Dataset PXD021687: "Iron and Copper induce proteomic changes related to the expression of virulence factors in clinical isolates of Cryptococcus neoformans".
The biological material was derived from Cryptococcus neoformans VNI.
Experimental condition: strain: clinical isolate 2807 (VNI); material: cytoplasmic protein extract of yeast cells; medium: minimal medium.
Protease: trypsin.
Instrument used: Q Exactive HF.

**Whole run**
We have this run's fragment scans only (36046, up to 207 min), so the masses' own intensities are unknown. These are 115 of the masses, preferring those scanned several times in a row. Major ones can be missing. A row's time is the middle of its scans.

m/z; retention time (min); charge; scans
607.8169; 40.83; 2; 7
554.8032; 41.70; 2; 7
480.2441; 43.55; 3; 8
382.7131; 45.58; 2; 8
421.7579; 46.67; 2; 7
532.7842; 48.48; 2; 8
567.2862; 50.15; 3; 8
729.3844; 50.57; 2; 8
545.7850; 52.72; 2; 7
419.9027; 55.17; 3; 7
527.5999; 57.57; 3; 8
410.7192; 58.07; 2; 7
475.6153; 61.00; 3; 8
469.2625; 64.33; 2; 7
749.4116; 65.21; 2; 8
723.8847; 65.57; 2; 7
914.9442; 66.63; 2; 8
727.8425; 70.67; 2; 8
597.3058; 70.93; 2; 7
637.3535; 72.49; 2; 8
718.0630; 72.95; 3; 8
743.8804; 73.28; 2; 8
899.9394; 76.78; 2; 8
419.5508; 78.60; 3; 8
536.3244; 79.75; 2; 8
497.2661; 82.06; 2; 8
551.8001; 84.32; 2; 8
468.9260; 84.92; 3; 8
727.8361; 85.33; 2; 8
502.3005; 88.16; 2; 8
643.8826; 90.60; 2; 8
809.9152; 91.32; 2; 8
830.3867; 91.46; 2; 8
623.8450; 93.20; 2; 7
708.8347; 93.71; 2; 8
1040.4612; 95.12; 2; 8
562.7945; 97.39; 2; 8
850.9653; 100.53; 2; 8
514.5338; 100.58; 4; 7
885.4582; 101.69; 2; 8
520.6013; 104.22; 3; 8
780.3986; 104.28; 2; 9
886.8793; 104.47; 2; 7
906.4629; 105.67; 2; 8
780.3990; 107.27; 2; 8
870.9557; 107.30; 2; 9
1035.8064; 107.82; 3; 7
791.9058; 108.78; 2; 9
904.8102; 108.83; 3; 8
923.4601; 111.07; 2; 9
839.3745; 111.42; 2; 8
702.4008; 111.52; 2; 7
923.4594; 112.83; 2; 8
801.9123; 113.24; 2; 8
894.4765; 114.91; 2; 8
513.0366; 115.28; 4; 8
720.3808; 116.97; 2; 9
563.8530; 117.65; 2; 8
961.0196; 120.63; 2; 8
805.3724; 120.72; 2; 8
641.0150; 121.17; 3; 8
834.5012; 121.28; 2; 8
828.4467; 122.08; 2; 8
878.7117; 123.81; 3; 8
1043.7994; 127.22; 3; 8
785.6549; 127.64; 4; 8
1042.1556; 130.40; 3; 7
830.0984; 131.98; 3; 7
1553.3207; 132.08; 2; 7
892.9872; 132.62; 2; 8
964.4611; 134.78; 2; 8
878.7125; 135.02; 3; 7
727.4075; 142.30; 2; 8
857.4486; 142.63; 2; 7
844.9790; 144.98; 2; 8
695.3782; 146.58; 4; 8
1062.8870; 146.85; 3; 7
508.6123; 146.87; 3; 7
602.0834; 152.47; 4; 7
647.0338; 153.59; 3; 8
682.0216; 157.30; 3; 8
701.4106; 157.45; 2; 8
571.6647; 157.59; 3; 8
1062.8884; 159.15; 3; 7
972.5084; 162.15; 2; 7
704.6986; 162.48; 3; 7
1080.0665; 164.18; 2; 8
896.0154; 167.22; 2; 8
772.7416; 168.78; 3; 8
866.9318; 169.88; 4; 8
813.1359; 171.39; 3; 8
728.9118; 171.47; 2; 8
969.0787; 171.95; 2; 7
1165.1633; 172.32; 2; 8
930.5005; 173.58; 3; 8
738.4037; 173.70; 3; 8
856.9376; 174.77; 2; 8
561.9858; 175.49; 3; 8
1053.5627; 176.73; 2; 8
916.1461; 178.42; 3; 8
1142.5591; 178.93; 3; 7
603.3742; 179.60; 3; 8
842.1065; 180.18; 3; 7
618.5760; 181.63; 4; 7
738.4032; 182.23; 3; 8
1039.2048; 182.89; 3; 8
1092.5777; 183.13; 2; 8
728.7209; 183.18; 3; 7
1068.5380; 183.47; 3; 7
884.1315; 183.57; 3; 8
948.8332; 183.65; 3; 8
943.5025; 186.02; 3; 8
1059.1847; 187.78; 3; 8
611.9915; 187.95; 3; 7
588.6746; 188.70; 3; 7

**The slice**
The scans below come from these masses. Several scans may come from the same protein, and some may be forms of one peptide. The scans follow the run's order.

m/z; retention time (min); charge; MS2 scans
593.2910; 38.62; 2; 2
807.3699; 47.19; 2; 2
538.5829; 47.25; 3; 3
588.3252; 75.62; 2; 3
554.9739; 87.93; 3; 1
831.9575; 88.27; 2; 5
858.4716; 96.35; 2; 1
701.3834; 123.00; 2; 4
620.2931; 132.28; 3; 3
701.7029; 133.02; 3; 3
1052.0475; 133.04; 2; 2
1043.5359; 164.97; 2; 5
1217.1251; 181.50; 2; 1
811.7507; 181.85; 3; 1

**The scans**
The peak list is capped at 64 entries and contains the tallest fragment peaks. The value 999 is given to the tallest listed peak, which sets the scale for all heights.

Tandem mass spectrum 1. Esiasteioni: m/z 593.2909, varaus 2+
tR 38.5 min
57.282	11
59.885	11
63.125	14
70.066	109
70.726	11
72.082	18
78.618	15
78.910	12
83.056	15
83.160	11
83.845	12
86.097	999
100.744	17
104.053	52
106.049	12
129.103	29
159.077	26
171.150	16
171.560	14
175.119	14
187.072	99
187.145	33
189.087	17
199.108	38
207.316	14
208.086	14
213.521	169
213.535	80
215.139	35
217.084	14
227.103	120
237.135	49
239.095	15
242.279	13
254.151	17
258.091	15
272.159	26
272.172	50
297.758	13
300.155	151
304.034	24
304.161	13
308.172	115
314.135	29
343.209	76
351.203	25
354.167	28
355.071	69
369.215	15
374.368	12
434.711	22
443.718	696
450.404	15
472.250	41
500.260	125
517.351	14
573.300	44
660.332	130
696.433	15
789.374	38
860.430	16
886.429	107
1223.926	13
Top candidate: ADLPESTEAPR
Match probability: 99%
Close rivals: nothing close
Protein: Heat shock 70kDa protein 4 (CNAG_06208, J9W2T4)
Peak identities:
ion	m/z
P immonium	70.066
L/I immonium	86.097
a2	159.077
y1	175.119
b2	187.072
internal ST	189.087
internal PE-CO	199.108
internal ES	217.084
internal PE	227.103
a3	272.159
y2	272.172
b3	300.155
internal PES	314.135
y3	343.209
y8-H2O²⁺	434.711
y8²⁺	443.718
y4	472.250
y9²⁺	500.260
y5	573.300
y6	660.332
y7	789.374
y8	886.429

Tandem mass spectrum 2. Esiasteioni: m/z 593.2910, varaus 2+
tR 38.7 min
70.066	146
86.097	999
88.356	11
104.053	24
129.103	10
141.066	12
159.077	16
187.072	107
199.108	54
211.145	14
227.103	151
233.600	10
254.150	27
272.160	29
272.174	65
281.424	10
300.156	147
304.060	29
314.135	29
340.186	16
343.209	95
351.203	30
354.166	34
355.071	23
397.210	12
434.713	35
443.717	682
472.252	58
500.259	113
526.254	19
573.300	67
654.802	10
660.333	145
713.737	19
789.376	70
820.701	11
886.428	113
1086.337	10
Same precursor as scan 1 and at about the same time. The peaks in common include scan 1's y3, y4, y5, y6, y7, y8, y8²⁺ and y9²⁺.
Top candidate: ADLPESTEAPR
Match probability: 99%
Close rivals: nothing close
Protein: Heat shock 70kDa protein 4 (CNAG_06208, J9W2T4)
Peak identities:
ion	m/z
P immonium	70.066
L/I immonium	86.097
a2	159.077
b2	187.072
internal PE-CO	199.108
internal LP	211.145
internal PE	227.103
a3	272.160
y2	272.174
b3	300.156
internal PES	314.135
internal LPE	340.186
y3	343.209
b4	397.210
y8-H2O²⁺	434.713
y8²⁺	443.717
y4	472.252
y9²⁺	500.259
b5	526.254
y5	573.300
y6	660.333
y7	789.376
y8	886.428

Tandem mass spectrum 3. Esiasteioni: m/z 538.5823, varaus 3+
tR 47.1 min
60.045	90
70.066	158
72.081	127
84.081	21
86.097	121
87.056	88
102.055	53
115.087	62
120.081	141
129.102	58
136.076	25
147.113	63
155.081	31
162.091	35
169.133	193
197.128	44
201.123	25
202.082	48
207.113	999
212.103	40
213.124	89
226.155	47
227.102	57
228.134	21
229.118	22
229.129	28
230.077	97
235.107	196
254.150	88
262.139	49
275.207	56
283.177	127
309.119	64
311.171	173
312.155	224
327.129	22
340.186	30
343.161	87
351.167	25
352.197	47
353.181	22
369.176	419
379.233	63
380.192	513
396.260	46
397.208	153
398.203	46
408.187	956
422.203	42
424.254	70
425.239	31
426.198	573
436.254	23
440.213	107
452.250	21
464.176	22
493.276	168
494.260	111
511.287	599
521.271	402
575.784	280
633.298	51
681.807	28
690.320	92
Top candidate: SFNDPEVEEYEKK
Match probability: 90%
Close rivals: nothing close
Protein: Heat shock 70kDa protein 4 (CNAG_06208, J9W2T4)
Peak identities:
ion	m/z
a1	60.045
P immonium	70.066
V immonium	72.081
K-NH3 immonium	84.081
N immonium	87.056
E immonium	102.055
F immonium	120.081
y1-H2O	129.102
Y immonium	136.076
y1	147.113
a2	207.113
b2	235.107
y2	275.207
internal NDP	327.129
b4	464.176
y9²⁺	575.784
y10²⁺	633.298
y11-NH3²⁺	681.807
y11²⁺	690.320

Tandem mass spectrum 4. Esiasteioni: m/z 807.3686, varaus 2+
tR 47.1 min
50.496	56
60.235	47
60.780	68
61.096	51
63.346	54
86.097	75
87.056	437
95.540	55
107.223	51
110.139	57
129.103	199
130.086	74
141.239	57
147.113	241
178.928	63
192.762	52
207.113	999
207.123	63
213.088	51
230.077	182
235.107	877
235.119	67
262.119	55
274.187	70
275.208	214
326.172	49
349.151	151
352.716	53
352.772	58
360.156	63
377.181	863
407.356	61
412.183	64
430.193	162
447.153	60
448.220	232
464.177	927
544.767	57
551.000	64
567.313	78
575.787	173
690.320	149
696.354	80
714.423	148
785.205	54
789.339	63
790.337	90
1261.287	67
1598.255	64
Same neutral mass as scan 3, at another charge and at about the same time. Recurring here: that scan's b2, b4, y1, y2, y9²⁺ and y11²⁺.
Top candidate: SFNDPEVEEYEKK
Match probability: 99%
Close rivals: nothing close
Protein: Heat shock 70kDa protein 4 (CNAG_06208, J9W2T4)
Peak identities:
ion	m/z
N immonium	87.056
y1-H2O	129.103
y1-NH3	130.086
y1	147.113
a2	207.113
internal DP	213.088
internal ND	230.077
b2	235.107
internal FN	262.119
y2	275.208
internal PEV	326.172
b3	349.151
b4-NH3	447.153
b4	464.177
y4	567.313
y9²⁺	575.787
y11²⁺	690.320
y5	696.354
b7	789.339

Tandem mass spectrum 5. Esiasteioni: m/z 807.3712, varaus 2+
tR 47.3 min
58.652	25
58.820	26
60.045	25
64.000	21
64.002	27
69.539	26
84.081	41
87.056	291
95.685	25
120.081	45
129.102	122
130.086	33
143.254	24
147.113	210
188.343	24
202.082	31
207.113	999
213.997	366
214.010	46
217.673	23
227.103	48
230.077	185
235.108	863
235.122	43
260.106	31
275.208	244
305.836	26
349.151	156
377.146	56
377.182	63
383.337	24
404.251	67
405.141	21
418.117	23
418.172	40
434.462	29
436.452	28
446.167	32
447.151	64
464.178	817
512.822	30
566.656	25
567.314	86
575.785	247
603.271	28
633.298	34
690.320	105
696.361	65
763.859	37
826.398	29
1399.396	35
Same neutral mass as scan 3, in a different charge state and at about the same time. The peaks in common include scan 3's b2, b4, y1, y2, y9²⁺, y10²⁺ and y11²⁺.
Top candidate: SFNDPEVEEYEKK
Match probability: 99%
Close rivals: nothing close
Protein: Heat shock 70kDa protein 4 (CNAG_06208, J9W2T4)
Peak identities:
ion	m/z
a1	60.045
K-NH3 immonium	84.081
N immonium	87.056
F immonium	120.081
y1-H2O	129.102
y1-NH3	130.086
y1	147.113
internal ND-CO	202.082
a2	207.113
internal PE	227.103
internal ND	230.077
b2	235.108
y2	275.208
b3	349.151
internal FND	377.146
y3	404.251
b4-H2O	446.167
b4-NH3	447.151
b4	464.178
y4	567.314
y9²⁺	575.785
y10²⁺	633.298
y11²⁺	690.320
y5	696.361
y12²⁺	763.859

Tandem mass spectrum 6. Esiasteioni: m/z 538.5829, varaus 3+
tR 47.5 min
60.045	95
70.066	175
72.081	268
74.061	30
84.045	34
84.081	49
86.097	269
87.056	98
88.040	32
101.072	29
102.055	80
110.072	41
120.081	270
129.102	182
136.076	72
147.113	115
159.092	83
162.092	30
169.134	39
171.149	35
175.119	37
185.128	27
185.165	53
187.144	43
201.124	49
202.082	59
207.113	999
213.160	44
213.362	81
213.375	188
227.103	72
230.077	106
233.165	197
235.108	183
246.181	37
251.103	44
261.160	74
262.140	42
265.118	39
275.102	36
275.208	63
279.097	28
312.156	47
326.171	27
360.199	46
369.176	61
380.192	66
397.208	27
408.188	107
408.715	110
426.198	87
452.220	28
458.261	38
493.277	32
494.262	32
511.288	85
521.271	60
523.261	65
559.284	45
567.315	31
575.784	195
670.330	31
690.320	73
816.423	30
Same neutral mass as scan 5, in a different charge state and at about the same time. The peaks in common include scan 5's b2, y1, y2, y4, y9²⁺ and y11²⁺.
Top candidate: SFNDPEVEEYEKK
Match probability: 90%
Close rivals: nothing close
Protein: Heat shock 70kDa protein 4 (CNAG_06208, J9W2T4)
Peak identities:
ion	m/z
a1	60.045
P immonium	70.066
V immonium	72.081
y1²⁺	74.061
E-H2O immonium	84.045
K-NH3 immonium	84.081
N immonium	87.056
D immonium	88.040
E immonium	102.055
F immonium	120.081
y1-H2O	129.102
Y immonium	136.076
y1	147.113
internal ND-CO	202.082
a2	207.113
internal PE	227.103
internal ND	230.077
b2	235.108
y2	275.208
internal PEV	326.171
y4	567.315
y9²⁺	575.784
y11²⁺	690.320

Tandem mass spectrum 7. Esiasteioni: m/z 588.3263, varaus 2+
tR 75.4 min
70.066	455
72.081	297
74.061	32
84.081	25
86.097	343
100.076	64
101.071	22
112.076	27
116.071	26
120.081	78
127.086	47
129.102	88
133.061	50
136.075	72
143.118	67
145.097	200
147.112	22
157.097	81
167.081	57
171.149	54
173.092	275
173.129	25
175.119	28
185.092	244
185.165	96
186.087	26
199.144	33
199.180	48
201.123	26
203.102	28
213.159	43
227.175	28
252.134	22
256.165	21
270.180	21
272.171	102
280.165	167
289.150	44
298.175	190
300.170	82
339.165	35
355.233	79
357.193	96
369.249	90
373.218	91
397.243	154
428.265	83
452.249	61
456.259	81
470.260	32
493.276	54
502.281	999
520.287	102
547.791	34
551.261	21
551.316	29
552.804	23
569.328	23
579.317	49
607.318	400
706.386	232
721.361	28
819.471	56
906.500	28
Top candidate: ATPSLVSFTPR
Match probability: 99%
Close rivals: nothing close
Protein: Heat shock 70kDa protein 4 (CNAG_06208, J9W2T4)
Peak identities:
ion	m/z
P immonium	70.066
V immonium	72.081
T immonium	74.061
L/I immonium	86.097
F immonium	120.081
a2	145.097
internal PS-CO	157.097
internal PS-H2O	167.081
b2	173.092
internal SL-CO	173.129
y1	175.119
internal PS	185.092
internal LV-CO	185.165
internal SL	201.123
internal LV	213.159
b3-H2O	252.134
y2	272.171
internal PSL-H2O	280.165
internal PSL	298.175
b4-H2O	339.165
y3	373.218
internal PSLV	397.243
b5-H2O	452.249
b5	470.260
y9-H2O²⁺	493.276
y9²⁺	502.281
y4	520.287
b6-H2O	551.316
y10²⁺	552.804
b6	569.328
prec-H2O²⁺	579.317
y5	607.318
y6	706.386
y7	819.471
y8	906.500

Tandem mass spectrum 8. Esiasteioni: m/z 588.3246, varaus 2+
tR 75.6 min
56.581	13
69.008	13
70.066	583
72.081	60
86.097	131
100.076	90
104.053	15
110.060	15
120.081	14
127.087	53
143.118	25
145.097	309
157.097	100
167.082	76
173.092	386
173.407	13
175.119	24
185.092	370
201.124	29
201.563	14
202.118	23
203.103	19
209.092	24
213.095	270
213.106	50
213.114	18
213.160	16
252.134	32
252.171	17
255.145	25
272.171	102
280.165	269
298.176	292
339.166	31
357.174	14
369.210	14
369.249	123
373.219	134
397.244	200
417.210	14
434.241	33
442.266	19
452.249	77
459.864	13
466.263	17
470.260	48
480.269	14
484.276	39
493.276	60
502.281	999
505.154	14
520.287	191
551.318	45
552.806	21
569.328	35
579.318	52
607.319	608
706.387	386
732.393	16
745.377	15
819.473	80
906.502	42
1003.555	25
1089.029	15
Same precursor as scan 7 and at about the same time. Shared peaks include scan 7's y3, y4, y5, y6, y7, y8, y9²⁺ and y10²⁺.
Top candidate: ATPSLVSFTPR
Match probability: 99%
Close rivals: nothing close
Protein: Heat shock 70kDa protein 4 (CNAG_06208, J9W2T4)
Peak identities:
ion	m/z
P immonium	70.066
V immonium	72.081
L/I immonium	86.097
F immonium	120.081
a2	145.097
internal PS-CO	157.097
internal PS-H2O	167.082
b2	173.092
y1	175.119
internal PS	185.092
internal SL	201.124
internal LV	213.160
b3-H2O	252.134
y2-NH3	255.145
y2	272.171
internal PSL-H2O	280.165
internal PSL	298.176
b4-H2O	339.166
b4	357.174
y3	373.219
internal PSLV	397.244
a5	442.266
b5-H2O	452.249
b5	470.260
internal PSLVS	484.276
y9-H2O²⁺	493.276
y9²⁺	502.281
y4	520.287
b6-H2O	551.318
y10²⁺	552.806
b6	569.328
prec-H2O²⁺	579.318
y5	607.319
y6	706.387
y7	819.473
y8	906.502
y9	1003.555

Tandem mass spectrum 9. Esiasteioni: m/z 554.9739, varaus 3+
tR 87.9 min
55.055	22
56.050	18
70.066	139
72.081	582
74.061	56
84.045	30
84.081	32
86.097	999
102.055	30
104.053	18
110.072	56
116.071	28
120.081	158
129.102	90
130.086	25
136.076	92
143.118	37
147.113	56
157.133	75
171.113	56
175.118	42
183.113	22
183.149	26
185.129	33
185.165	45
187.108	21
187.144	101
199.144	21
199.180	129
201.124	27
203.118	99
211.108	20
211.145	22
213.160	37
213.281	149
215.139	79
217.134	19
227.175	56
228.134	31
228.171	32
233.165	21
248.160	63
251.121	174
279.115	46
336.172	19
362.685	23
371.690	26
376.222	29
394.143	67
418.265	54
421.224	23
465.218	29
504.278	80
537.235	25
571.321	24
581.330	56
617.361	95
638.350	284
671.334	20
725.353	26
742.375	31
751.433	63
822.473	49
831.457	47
Top candidate: LINDNTAVALGYGITK
Match probability: 99%
Close rivals: nothing close
Protein: Heat shock 70kDa protein 4 (CNAG_06208, J9W2T4)
Peak identities:
ion	m/z
V immonium	72.081
y1²⁺	74.061
K-NH3 immonium	84.081
L/I immonium	86.097
y2-NH3²⁺	116.071
y1-H2O	129.102
y1-NH3	130.086
Y immonium	136.076
internal AV-CO	143.118
y1	147.113
internal AL-CO	157.133
internal AV	171.113
internal AL	185.129
internal IT-CO	187.144
a2	199.180
y4-NH3²⁺	201.124
internal IT	215.139
b2	227.175
internal IN	228.134
y2	248.160
y7²⁺	376.222
y4	418.265
y5	581.330
y6	638.350
b6	671.334
b7-NH3	725.353
b7	742.375
y7	751.433
y8	822.473

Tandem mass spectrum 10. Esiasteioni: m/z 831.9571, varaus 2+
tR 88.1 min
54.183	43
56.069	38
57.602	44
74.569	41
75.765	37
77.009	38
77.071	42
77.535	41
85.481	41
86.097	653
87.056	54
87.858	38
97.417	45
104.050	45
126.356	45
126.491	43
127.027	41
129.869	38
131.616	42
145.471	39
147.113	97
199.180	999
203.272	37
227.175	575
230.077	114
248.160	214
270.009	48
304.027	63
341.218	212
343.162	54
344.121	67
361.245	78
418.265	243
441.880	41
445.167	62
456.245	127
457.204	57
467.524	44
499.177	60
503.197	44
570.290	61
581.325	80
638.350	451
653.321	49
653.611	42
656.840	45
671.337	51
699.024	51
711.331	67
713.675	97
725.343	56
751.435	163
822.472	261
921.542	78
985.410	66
Same neutral mass as scan 9, in a different charge state and at about the same time. The peaks in common include scan 9's b6, y1, y2, y4, y5, y6, y7 and y8.
Top candidate: LINDNTAVALGYGITK
Match probability: 99%
Close rivals: nothing close
Protein: Heat shock 70kDa protein 4 (CNAG_06208, J9W2T4)
Peak identities:
ion	m/z
L/I immonium	86.097
N immonium	87.056
y1	147.113
a2	199.180
b2	227.175
internal ND	230.077
y2	248.160
b3	341.218
internal IND	343.162
internal NDN	344.121
y3	361.245
y4	418.265
internal NDNT	445.167
b4	456.245
internal INDN	457.204
b5	570.290
y5	581.325
y6	638.350
b6-H2O	653.321
b6	671.337
b7-NH3	725.343
y7	751.435
y8	822.472
y9	921.542

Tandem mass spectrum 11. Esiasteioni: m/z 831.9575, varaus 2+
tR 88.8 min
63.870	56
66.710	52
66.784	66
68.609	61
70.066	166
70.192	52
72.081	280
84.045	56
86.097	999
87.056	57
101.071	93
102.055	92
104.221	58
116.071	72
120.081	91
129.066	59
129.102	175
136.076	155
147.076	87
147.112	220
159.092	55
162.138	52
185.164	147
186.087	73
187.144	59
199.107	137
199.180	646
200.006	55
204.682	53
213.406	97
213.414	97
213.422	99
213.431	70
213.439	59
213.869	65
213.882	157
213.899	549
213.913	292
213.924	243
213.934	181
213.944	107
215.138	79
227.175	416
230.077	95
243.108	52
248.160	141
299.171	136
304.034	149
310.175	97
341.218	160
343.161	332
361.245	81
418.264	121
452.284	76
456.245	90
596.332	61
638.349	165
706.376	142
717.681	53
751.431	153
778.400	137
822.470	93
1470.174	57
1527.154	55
The same neutral mass as scan 9, in a different charge state. The peaks in common include that scan's b2, y1, y2, y4, y6, y7 and y8.
Top candidate: LINDNTAVALGYGITK
Match probability: 99%
Close rivals: nothing close
Protein: Heat shock 70kDa protein 4 (CNAG_06208, J9W2T4)
Peak identities:
ion	m/z
V immonium	72.081
L/I immonium	86.097
N immonium	87.056
y1-H2O	129.102
Y immonium	136.076
y1	147.112
internal IT-CO	187.144
a2	199.180
internal IT	215.138
b2	227.175
internal ND	230.077
y2	248.160
b3	341.218
internal IND	343.161
y3	361.245
y4	418.264
b4	456.245
y6	638.349
y7	751.431
y8	822.470

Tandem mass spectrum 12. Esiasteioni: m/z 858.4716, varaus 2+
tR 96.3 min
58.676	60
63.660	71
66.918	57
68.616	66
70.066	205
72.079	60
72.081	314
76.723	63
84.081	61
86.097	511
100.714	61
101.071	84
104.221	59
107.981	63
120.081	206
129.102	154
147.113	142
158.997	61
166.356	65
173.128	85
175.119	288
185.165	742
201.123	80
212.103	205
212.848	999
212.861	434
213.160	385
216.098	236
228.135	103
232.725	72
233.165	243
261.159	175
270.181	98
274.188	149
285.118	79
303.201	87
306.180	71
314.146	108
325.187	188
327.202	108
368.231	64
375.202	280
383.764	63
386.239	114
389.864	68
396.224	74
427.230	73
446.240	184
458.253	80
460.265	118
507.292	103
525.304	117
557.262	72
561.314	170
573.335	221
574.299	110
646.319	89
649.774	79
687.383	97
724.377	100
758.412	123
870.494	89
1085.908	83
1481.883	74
Top candidate: FINAQLVDVNGEIGVK
Match probability: 90%
Close rivals: nothing close
Protein: Heat shock 70kDa protein 4 (CNAG_06208, J9W2T4)
Peak identities:
ion	m/z
V immonium	72.081
K-NH3 immonium	84.081
L/I immonium	86.097
Q immonium	101.071
F immonium	120.081
y1-H2O	129.102
y1	147.113
a2	233.165
b2	261.159
internal IGV	270.181
y3	303.201
internal NAQ	314.146
b3	375.202
internal INAQ	427.230
b4	446.240
b5	574.299
b6	687.383

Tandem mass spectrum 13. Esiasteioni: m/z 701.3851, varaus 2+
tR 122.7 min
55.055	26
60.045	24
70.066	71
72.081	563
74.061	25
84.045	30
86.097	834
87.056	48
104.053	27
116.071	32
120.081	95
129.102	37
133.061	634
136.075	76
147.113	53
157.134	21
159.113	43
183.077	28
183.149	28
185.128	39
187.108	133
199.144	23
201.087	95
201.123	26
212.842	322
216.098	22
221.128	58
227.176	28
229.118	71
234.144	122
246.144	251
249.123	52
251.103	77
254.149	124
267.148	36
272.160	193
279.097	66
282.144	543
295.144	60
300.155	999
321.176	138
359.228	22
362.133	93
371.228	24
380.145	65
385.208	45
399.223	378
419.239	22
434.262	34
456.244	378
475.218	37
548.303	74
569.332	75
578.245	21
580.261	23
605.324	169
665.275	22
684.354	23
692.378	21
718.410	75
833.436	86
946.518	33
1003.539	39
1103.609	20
Top candidate: [Acetyl]-ASVVGIDLGNLSSK
Match probability: 99%
Close rivals: nothing close
Protein: Heat shock 70kDa protein 4 (CNAG_06208, J9W2T4)
Peak identities:
ion	m/z
S immonium	60.045
V immonium	72.081
L/I immonium	86.097
N immonium	87.056
y1-H2O	129.102
y1	147.113
internal SV-CO	159.113
b2-H2O	183.077
internal SV	187.108
internal VV	199.144
b2	201.087
internal LS	201.123
internal ID	229.118
y2	234.144
a3	272.160
b3-H2O	282.144
b3	300.155
y3	321.176
a4	371.228
internal VGID	385.208
b4	399.223
y4	434.262
b5	456.244
y5	548.303
b6	569.332
y6	605.324
b7	684.354
prec-H2O²⁺	692.378
y7	718.410
y8	833.436
y9	946.518
y10	1003.539

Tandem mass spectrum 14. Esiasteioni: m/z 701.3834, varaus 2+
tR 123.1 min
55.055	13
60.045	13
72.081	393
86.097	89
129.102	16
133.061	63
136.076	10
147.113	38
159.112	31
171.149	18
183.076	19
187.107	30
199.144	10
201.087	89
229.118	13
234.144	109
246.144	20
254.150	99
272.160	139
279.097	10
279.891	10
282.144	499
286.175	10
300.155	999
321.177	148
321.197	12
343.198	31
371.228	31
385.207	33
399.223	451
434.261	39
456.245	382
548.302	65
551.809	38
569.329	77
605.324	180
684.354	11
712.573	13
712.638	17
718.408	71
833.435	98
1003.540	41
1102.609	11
Same precursor as scan 13 and at about the same time. Recurring here: that scan's y2, y3, y4, y5, y6, y7, y8 and y10.
Top candidate: [Acetyl]-ASVVGIDLGNLSSK
Match probability: 99%
Close rivals: nothing close
Protein: Heat shock 70kDa protein 4 (CNAG_06208, J9W2T4)
Peak identities:
ion	m/z
S immonium	60.045
V immonium	72.081
L/I immonium	86.097
y1-H2O	129.102
y1	147.113
internal SV-CO	159.112
internal VV-CO	171.149
b2-H2O	183.076
internal SV	187.107
internal VV	199.144
b2	201.087
internal ID	229.118
y2	234.144
a3	272.160
b3-H2O	282.144
internal SVV	286.175
b3	300.155
y3	321.177
internal SVVG	343.198
a4	371.228
internal VGID	385.207
b4	399.223
y4	434.261
b5	456.245
y5	548.302
y11²⁺	551.809
b6	569.329
y6	605.324
b7	684.354
y7	718.408
y8	833.435
y10	1003.540
y11	1102.609

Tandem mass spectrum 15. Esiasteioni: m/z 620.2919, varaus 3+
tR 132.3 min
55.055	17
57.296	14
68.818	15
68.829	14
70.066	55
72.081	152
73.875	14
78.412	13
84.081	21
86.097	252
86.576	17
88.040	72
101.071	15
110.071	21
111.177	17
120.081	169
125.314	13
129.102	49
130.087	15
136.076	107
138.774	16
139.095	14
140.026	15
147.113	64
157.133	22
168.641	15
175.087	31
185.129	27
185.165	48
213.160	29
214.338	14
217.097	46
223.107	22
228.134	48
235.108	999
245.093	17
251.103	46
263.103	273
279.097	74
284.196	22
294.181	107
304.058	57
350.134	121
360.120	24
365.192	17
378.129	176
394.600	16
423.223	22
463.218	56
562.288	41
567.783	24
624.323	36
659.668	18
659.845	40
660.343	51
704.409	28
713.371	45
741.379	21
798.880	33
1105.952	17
Top candidate: DFDYALVQHFAEEFK
Match probability: 99%
Close rivals: nothing close
Protein: Heat shock 70kDa protein 4 (CNAG_06208, J9W2T4)
Peak identities:
ion	m/z
V immonium	72.081
K-NH3 immonium	84.081
L/I immonium	86.097
a1	88.040
Q immonium	101.071
H immonium	110.071
F immonium	120.081
y1-H2O	129.102
y1-NH3	130.087
Y immonium	136.076
y1	147.113
internal AL-CO	157.133
internal AL	185.129
internal LV-CO	185.165
internal LV	213.160
internal VQ	228.134
a2	235.108
b2-H2O	245.093
internal DY-CO	251.103
b2	263.103
internal DY	279.097
internal ALV	284.196
y2	294.181
a3	350.134
b3-H2O	360.120
internal VQH	365.192
b3	378.129
y3	423.223
internal DYAL	463.218
y9²⁺	567.783
y10²⁺	624.323
y11²⁺	659.845
y11²⁺+i	660.343
y12²⁺	741.379
y13²⁺	798.880

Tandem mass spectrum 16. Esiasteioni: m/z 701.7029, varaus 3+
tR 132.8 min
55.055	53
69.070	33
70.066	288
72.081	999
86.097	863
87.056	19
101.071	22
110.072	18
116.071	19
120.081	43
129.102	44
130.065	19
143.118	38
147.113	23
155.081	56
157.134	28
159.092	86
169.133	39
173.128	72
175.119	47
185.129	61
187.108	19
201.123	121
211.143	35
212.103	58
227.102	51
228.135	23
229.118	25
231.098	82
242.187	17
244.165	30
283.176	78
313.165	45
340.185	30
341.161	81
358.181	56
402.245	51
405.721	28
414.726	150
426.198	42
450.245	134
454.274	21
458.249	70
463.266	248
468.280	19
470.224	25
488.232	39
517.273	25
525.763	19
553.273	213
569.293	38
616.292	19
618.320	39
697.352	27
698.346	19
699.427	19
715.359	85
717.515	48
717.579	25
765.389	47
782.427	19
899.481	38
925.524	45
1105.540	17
Top candidate: QSVSDVVIAVPGWFTDVQR
Match probability: 98%
Close rivals: nothing close
Protein: Heat shock 70kDa protein 4 (CNAG_06208, J9W2T4)
Peak identities:
ion	m/z
P immonium	70.066
V immonium	72.081
L/I immonium	86.097
a1	101.071
F immonium	120.081
internal PG	155.081
internal IA-CO	157.134
W immonium	159.092
y1	175.119
internal IA	185.129
internal SV	187.108
internal VQ	228.135
internal PGW	341.161
y3	402.245
internal PGWF	488.232
y4	517.273
y9²⁺	553.273
b6	616.292
y5	618.320
b7-H2O	697.352
b7	715.359
y6	765.389
b9	899.481
y9	1105.540
Probable co-eluting peptide: GGPVDISHSDLVPELKPWR, charge 3, m/z 701.37; its peaks: b3 212.103, b5 426.198, y3 458.249, y5 699.427, y7 925.524

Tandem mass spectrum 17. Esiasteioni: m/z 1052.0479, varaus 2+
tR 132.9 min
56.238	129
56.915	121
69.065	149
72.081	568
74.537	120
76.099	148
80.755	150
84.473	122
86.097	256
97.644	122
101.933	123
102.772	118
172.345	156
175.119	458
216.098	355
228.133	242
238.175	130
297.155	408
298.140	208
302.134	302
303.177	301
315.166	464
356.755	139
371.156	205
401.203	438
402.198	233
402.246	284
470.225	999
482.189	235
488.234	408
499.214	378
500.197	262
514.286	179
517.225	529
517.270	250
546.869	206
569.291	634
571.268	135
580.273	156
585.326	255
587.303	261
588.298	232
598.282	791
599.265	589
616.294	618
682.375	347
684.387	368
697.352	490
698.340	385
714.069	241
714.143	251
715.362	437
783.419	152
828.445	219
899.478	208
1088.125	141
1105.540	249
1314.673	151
The same neutral mass as scan 16, in a different charge state and at about the same time. Recurring here: scan 16's b6, b7, b9, y1, y3, y4 and y9.
Top candidate: QSVSDVVIAVPGWFTDVQR
Match probability: 99%
Close rivals: nothing close
Protein: Heat shock 70kDa protein 4 (CNAG_06208, J9W2T4)
Peak identities:
ion	m/z
V immonium	72.081
L/I immonium	86.097
y1	175.119
b2	216.098
internal VQ	228.133
b3-H2O	297.155
b3-NH3	298.140
internal VSD	302.134
y2	303.177
b3	315.166
internal VSDV	401.203
b4	402.198
y3	402.246
b5-H2O	499.214
b5-NH3	500.197
b5	517.225
y4	517.270
a6	588.298
b6-H2O	598.282
b6-NH3	599.265
b6	616.294
b7-H2O	697.352
b7-NH3	698.340
b7	715.362
b8	828.445
b9	899.478
y9	1105.540

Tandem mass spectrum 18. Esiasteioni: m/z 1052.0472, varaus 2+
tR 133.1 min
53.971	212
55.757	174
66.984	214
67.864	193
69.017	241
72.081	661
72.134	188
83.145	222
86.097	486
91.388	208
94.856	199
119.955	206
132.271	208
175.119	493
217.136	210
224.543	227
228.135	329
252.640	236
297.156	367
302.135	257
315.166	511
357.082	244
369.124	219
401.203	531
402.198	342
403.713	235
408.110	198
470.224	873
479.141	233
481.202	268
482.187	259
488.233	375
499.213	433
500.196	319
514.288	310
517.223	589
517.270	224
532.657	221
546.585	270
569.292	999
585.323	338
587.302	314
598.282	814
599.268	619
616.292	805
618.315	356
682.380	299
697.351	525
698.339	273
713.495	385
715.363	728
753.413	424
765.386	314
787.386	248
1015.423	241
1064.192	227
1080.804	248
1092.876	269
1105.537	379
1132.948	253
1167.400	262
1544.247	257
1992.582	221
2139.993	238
Same precursor as scan 17 and at about the same time. Recurring here: that scan's b3, b4, b5, b6, b7, y1, y4 and y9.
Top candidate: QSVSDVVIAVPGWFTDVQR
Match probability: 99%
Close rivals: nothing close
Protein: Heat shock 70kDa protein 4 (CNAG_06208, J9W2T4)
Peak identities:
ion	m/z
V immonium	72.081
L/I immonium	86.097
y1	175.119
internal VQ	228.135
b3-H2O	297.156
internal VSD	302.135
b3	315.166
internal VSDV	401.203
b4	402.198
b5-H2O	499.213
b5-NH3	500.196
b5	517.223
y4	517.270
b6-H2O	598.282
b6-NH3	599.268
b6	616.292
y5	618.315
b7-H2O	697.351
b7-NH3	698.339
b7	715.363
y6	765.386
y9	1105.537

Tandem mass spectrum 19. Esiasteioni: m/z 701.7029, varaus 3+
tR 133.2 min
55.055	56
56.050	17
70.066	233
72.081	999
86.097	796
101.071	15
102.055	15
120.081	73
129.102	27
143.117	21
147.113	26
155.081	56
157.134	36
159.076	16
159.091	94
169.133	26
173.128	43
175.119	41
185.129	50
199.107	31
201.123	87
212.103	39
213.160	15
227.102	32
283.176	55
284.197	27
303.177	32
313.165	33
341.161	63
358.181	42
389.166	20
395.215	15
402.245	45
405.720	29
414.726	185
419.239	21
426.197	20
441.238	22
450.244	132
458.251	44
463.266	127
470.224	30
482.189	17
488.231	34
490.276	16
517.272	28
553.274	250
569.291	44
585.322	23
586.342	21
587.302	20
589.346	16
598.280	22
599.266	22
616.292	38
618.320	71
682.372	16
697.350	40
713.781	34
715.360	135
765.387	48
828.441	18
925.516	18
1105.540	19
The same precursor as scan 16 and at about the same time. Recurring here: that scan's b7, y1, y3, y4, y5, y6, y9 and y9²⁺.
Top candidate: QSVSDVVIAVPGWFTDVQR
Match probability: 99%
Close rivals: nothing close
Protein: Heat shock 70kDa protein 4 (CNAG_06208, J9W2T4)
Peak identities:
ion	m/z
P immonium	70.066
V immonium	72.081
L/I immonium	86.097
a1	101.071
F immonium	120.081
internal PG	155.081
internal IA-CO	157.134
W immonium	159.091
y1	175.119
internal IA	185.129
internal VI	213.160
internal VIA	284.197
y2	303.177
internal PGW	341.161
internal SVSD	389.166
y3	402.245
internal PGWF	488.231
y4	517.272
y9²⁺	553.274
b6-H2O	598.280
b6-NH3	599.266
b6	616.292
y5	618.320
b7-H2O	697.350
b7	715.360
y6	765.387
b8	828.441
y9	1105.540
Probable co-eluting peptide: GGPVDISHSDLVPELKPWR, charge 3, m/z 701.37; its peaks: b3 212.103, b5 426.197, y3 458.251, y4 586.342

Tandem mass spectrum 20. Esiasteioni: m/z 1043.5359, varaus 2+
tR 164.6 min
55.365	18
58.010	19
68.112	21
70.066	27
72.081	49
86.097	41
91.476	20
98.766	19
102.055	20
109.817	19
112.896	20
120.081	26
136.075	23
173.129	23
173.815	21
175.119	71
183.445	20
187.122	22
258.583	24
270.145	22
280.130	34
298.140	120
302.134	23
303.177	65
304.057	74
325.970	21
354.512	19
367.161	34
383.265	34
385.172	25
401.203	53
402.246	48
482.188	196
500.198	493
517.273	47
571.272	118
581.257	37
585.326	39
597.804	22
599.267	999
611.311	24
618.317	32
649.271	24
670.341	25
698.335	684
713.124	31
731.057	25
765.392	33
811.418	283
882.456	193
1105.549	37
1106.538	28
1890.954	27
Compared with scan 18, the neutral mass is about 17.02 Da lighter. Recurring here: scan 18's y1, y4, y5, y6 and y9. Moved by the same mass: scan 18's b3 to 298.140, b4 to 385.172, b5 to 500.198, b6 to 599.267, b7 to 698.335.
Top candidate: [Gln->pyro-Glu]-QSVSDVVIAVPGWFTDVQR
Match probability: 99%
Close rivals: nothing close
Protein: Heat shock 70kDa protein 4 (CNAG_06208, J9W2T4)
Peak identities:
ion	m/z
P immonium	70.066
V immonium	72.081
L/I immonium	86.097
F immonium	120.081
y1	175.119
a3	270.145
b3-H2O	280.130
b3	298.140
internal VSD	302.134
y2	303.177
b4-H2O	367.161
internal VVIA	383.265
b4	385.172
internal VSDV	401.203
y3	402.246
b5-H2O	482.188
b5	500.198
y4	517.273
a6	571.272
b6-H2O	581.257
b6	599.267
y5	618.317
a7	670.341
b7	698.335
y6	765.392
b8	811.418
b9	882.456
y9	1105.549

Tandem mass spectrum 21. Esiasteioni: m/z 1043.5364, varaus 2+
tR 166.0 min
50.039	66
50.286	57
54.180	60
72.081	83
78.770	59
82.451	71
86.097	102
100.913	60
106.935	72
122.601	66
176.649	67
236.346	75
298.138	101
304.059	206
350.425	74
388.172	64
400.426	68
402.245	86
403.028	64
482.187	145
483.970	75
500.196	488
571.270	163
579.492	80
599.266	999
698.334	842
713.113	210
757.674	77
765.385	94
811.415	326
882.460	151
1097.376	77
Same precursor as scan 20. The peaks in common include scan 20's b3, b5, b6, b7, b8, b9, y3 and y6.
Top candidate: [Gln->pyro-Glu]-QSVSDVVIAVPGWFTDVQR
Match probability: 90%
Close rivals: nothing close
Protein: Heat shock 70kDa protein 4 (CNAG_06208, J9W2T4)
Peak identities:
ion	m/z
V immonium	72.081
L/I immonium	86.097
b3	298.138
y3	402.245
b5-H2O	482.187
b5	500.196
a6	571.270
b6	599.266
b7	698.334
y6	765.385
b8	811.415
b9	882.460

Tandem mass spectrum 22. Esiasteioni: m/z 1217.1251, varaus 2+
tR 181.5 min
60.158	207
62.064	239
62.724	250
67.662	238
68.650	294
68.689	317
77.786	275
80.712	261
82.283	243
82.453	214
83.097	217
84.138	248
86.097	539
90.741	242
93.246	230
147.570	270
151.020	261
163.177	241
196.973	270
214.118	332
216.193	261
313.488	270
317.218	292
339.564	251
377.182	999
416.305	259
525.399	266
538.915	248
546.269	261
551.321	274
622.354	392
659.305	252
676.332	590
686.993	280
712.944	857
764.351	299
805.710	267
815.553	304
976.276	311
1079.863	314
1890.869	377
Top candidate: VNYLGEPTDFSFTQLVAAYLGK
Match probability: 90%
Close rivals: nothing close
Protein: Heat shock 70kDa protein 4 (CNAG_06208, J9W2T4)
Peak identities:
ion	m/z
L/I immonium	86.097
b2	214.118
y3	317.218
b3	377.182
y5	551.321
y6	622.354
b6-NH3	659.305
b6	676.332

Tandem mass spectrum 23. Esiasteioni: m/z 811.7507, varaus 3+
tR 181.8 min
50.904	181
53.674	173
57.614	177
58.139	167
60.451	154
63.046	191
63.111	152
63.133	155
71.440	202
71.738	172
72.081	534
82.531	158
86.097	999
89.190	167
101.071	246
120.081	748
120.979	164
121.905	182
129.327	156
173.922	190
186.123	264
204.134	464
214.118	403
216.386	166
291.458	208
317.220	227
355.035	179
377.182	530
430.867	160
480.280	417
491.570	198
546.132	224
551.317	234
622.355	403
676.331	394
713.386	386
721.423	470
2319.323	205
The same neutral mass as scan 22, at another charge and at about the same time. The peaks in common include scan 22's b2, b3, b6, y3, y5 and y6.
Top candidate: VNYLGEPTDFSFTQLVAAYLGK
Match probability: 90%
Close rivals: nothing close
Protein: Heat shock 70kDa protein 4 (CNAG_06208, J9W2T4)
Peak identities:
ion	m/z
V immonium	72.081
L/I immonium	86.097
Q immonium	101.071
F immonium	120.081
a2	186.123
y2	204.134
b2	214.118
y3	317.220
b3	377.182
y4	480.280
y5	551.317
y6	622.355
b6	676.331
y7	721.423

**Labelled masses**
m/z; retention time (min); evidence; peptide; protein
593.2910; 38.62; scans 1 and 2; ADLPESTEAPR; Heat shock 70kDa protein 4 (J9W2T4)
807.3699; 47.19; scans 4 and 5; SFNDPEVEEYEKK; Heat shock 70kDa protein 4 (J9W2T4)
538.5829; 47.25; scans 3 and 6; SFNDPEVEEYEKK; Heat shock 70kDa protein 4 (J9W2T4)
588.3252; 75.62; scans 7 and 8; ATPSLVSFTPR; Heat shock 70kDa protein 4 (J9W2T4)
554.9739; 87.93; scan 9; LINDNTAVALGYGITK; Heat shock 70kDa protein 4 (J9W2T4)
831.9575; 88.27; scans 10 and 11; LINDNTAVALGYGITK; Heat shock 70kDa protein 4 (J9W2T4)
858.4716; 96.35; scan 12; FINAQLVDVNGEIGVK; Heat shock 70kDa protein 4 (J9W2T4)
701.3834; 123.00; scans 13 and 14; [Acetyl]-ASVVGIDLGNLSSK; Heat shock 70kDa protein 4 (J9W2T4)
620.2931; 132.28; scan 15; DFDYALVQHFAEEFK; Heat shock 70kDa protein 4 (J9W2T4)
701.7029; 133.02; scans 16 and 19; QSVSDVVIAVPGWFTDVQR; Heat shock 70kDa protein 4 (J9W2T4)
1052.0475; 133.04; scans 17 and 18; QSVSDVVIAVPGWFTDVQR; Heat shock 70kDa protein 4 (J9W2T4)
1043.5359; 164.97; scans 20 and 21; [Gln->pyro-Glu]-QSVSDVVIAVPGWFTDVQR; Heat shock 70kDa protein 4 (J9W2T4)
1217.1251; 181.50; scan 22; VNYLGEPTDFSFTQLVAAYLGK; Heat shock 70kDa protein 4 (J9W2T4)
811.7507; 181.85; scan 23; VNYLGEPTDFSFTQLVAAYLGK; Heat shock 70kDa protein 4 (J9W2T4)

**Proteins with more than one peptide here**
- Scans 1, 2, 3, 4, 5, 6, 7, 8, 9, 10, 11, 12, 13, 14, 15, 16, 17, 18, 19, 20, 21, 22 and 23: 9 peptides of Heat shock 70kDa protein 4 (CNAG_06208, J9W2T4). These scans cover residues 2-15, 35-45, 75-125, 136-154, 171-197 and 236-250 of its 773 residues.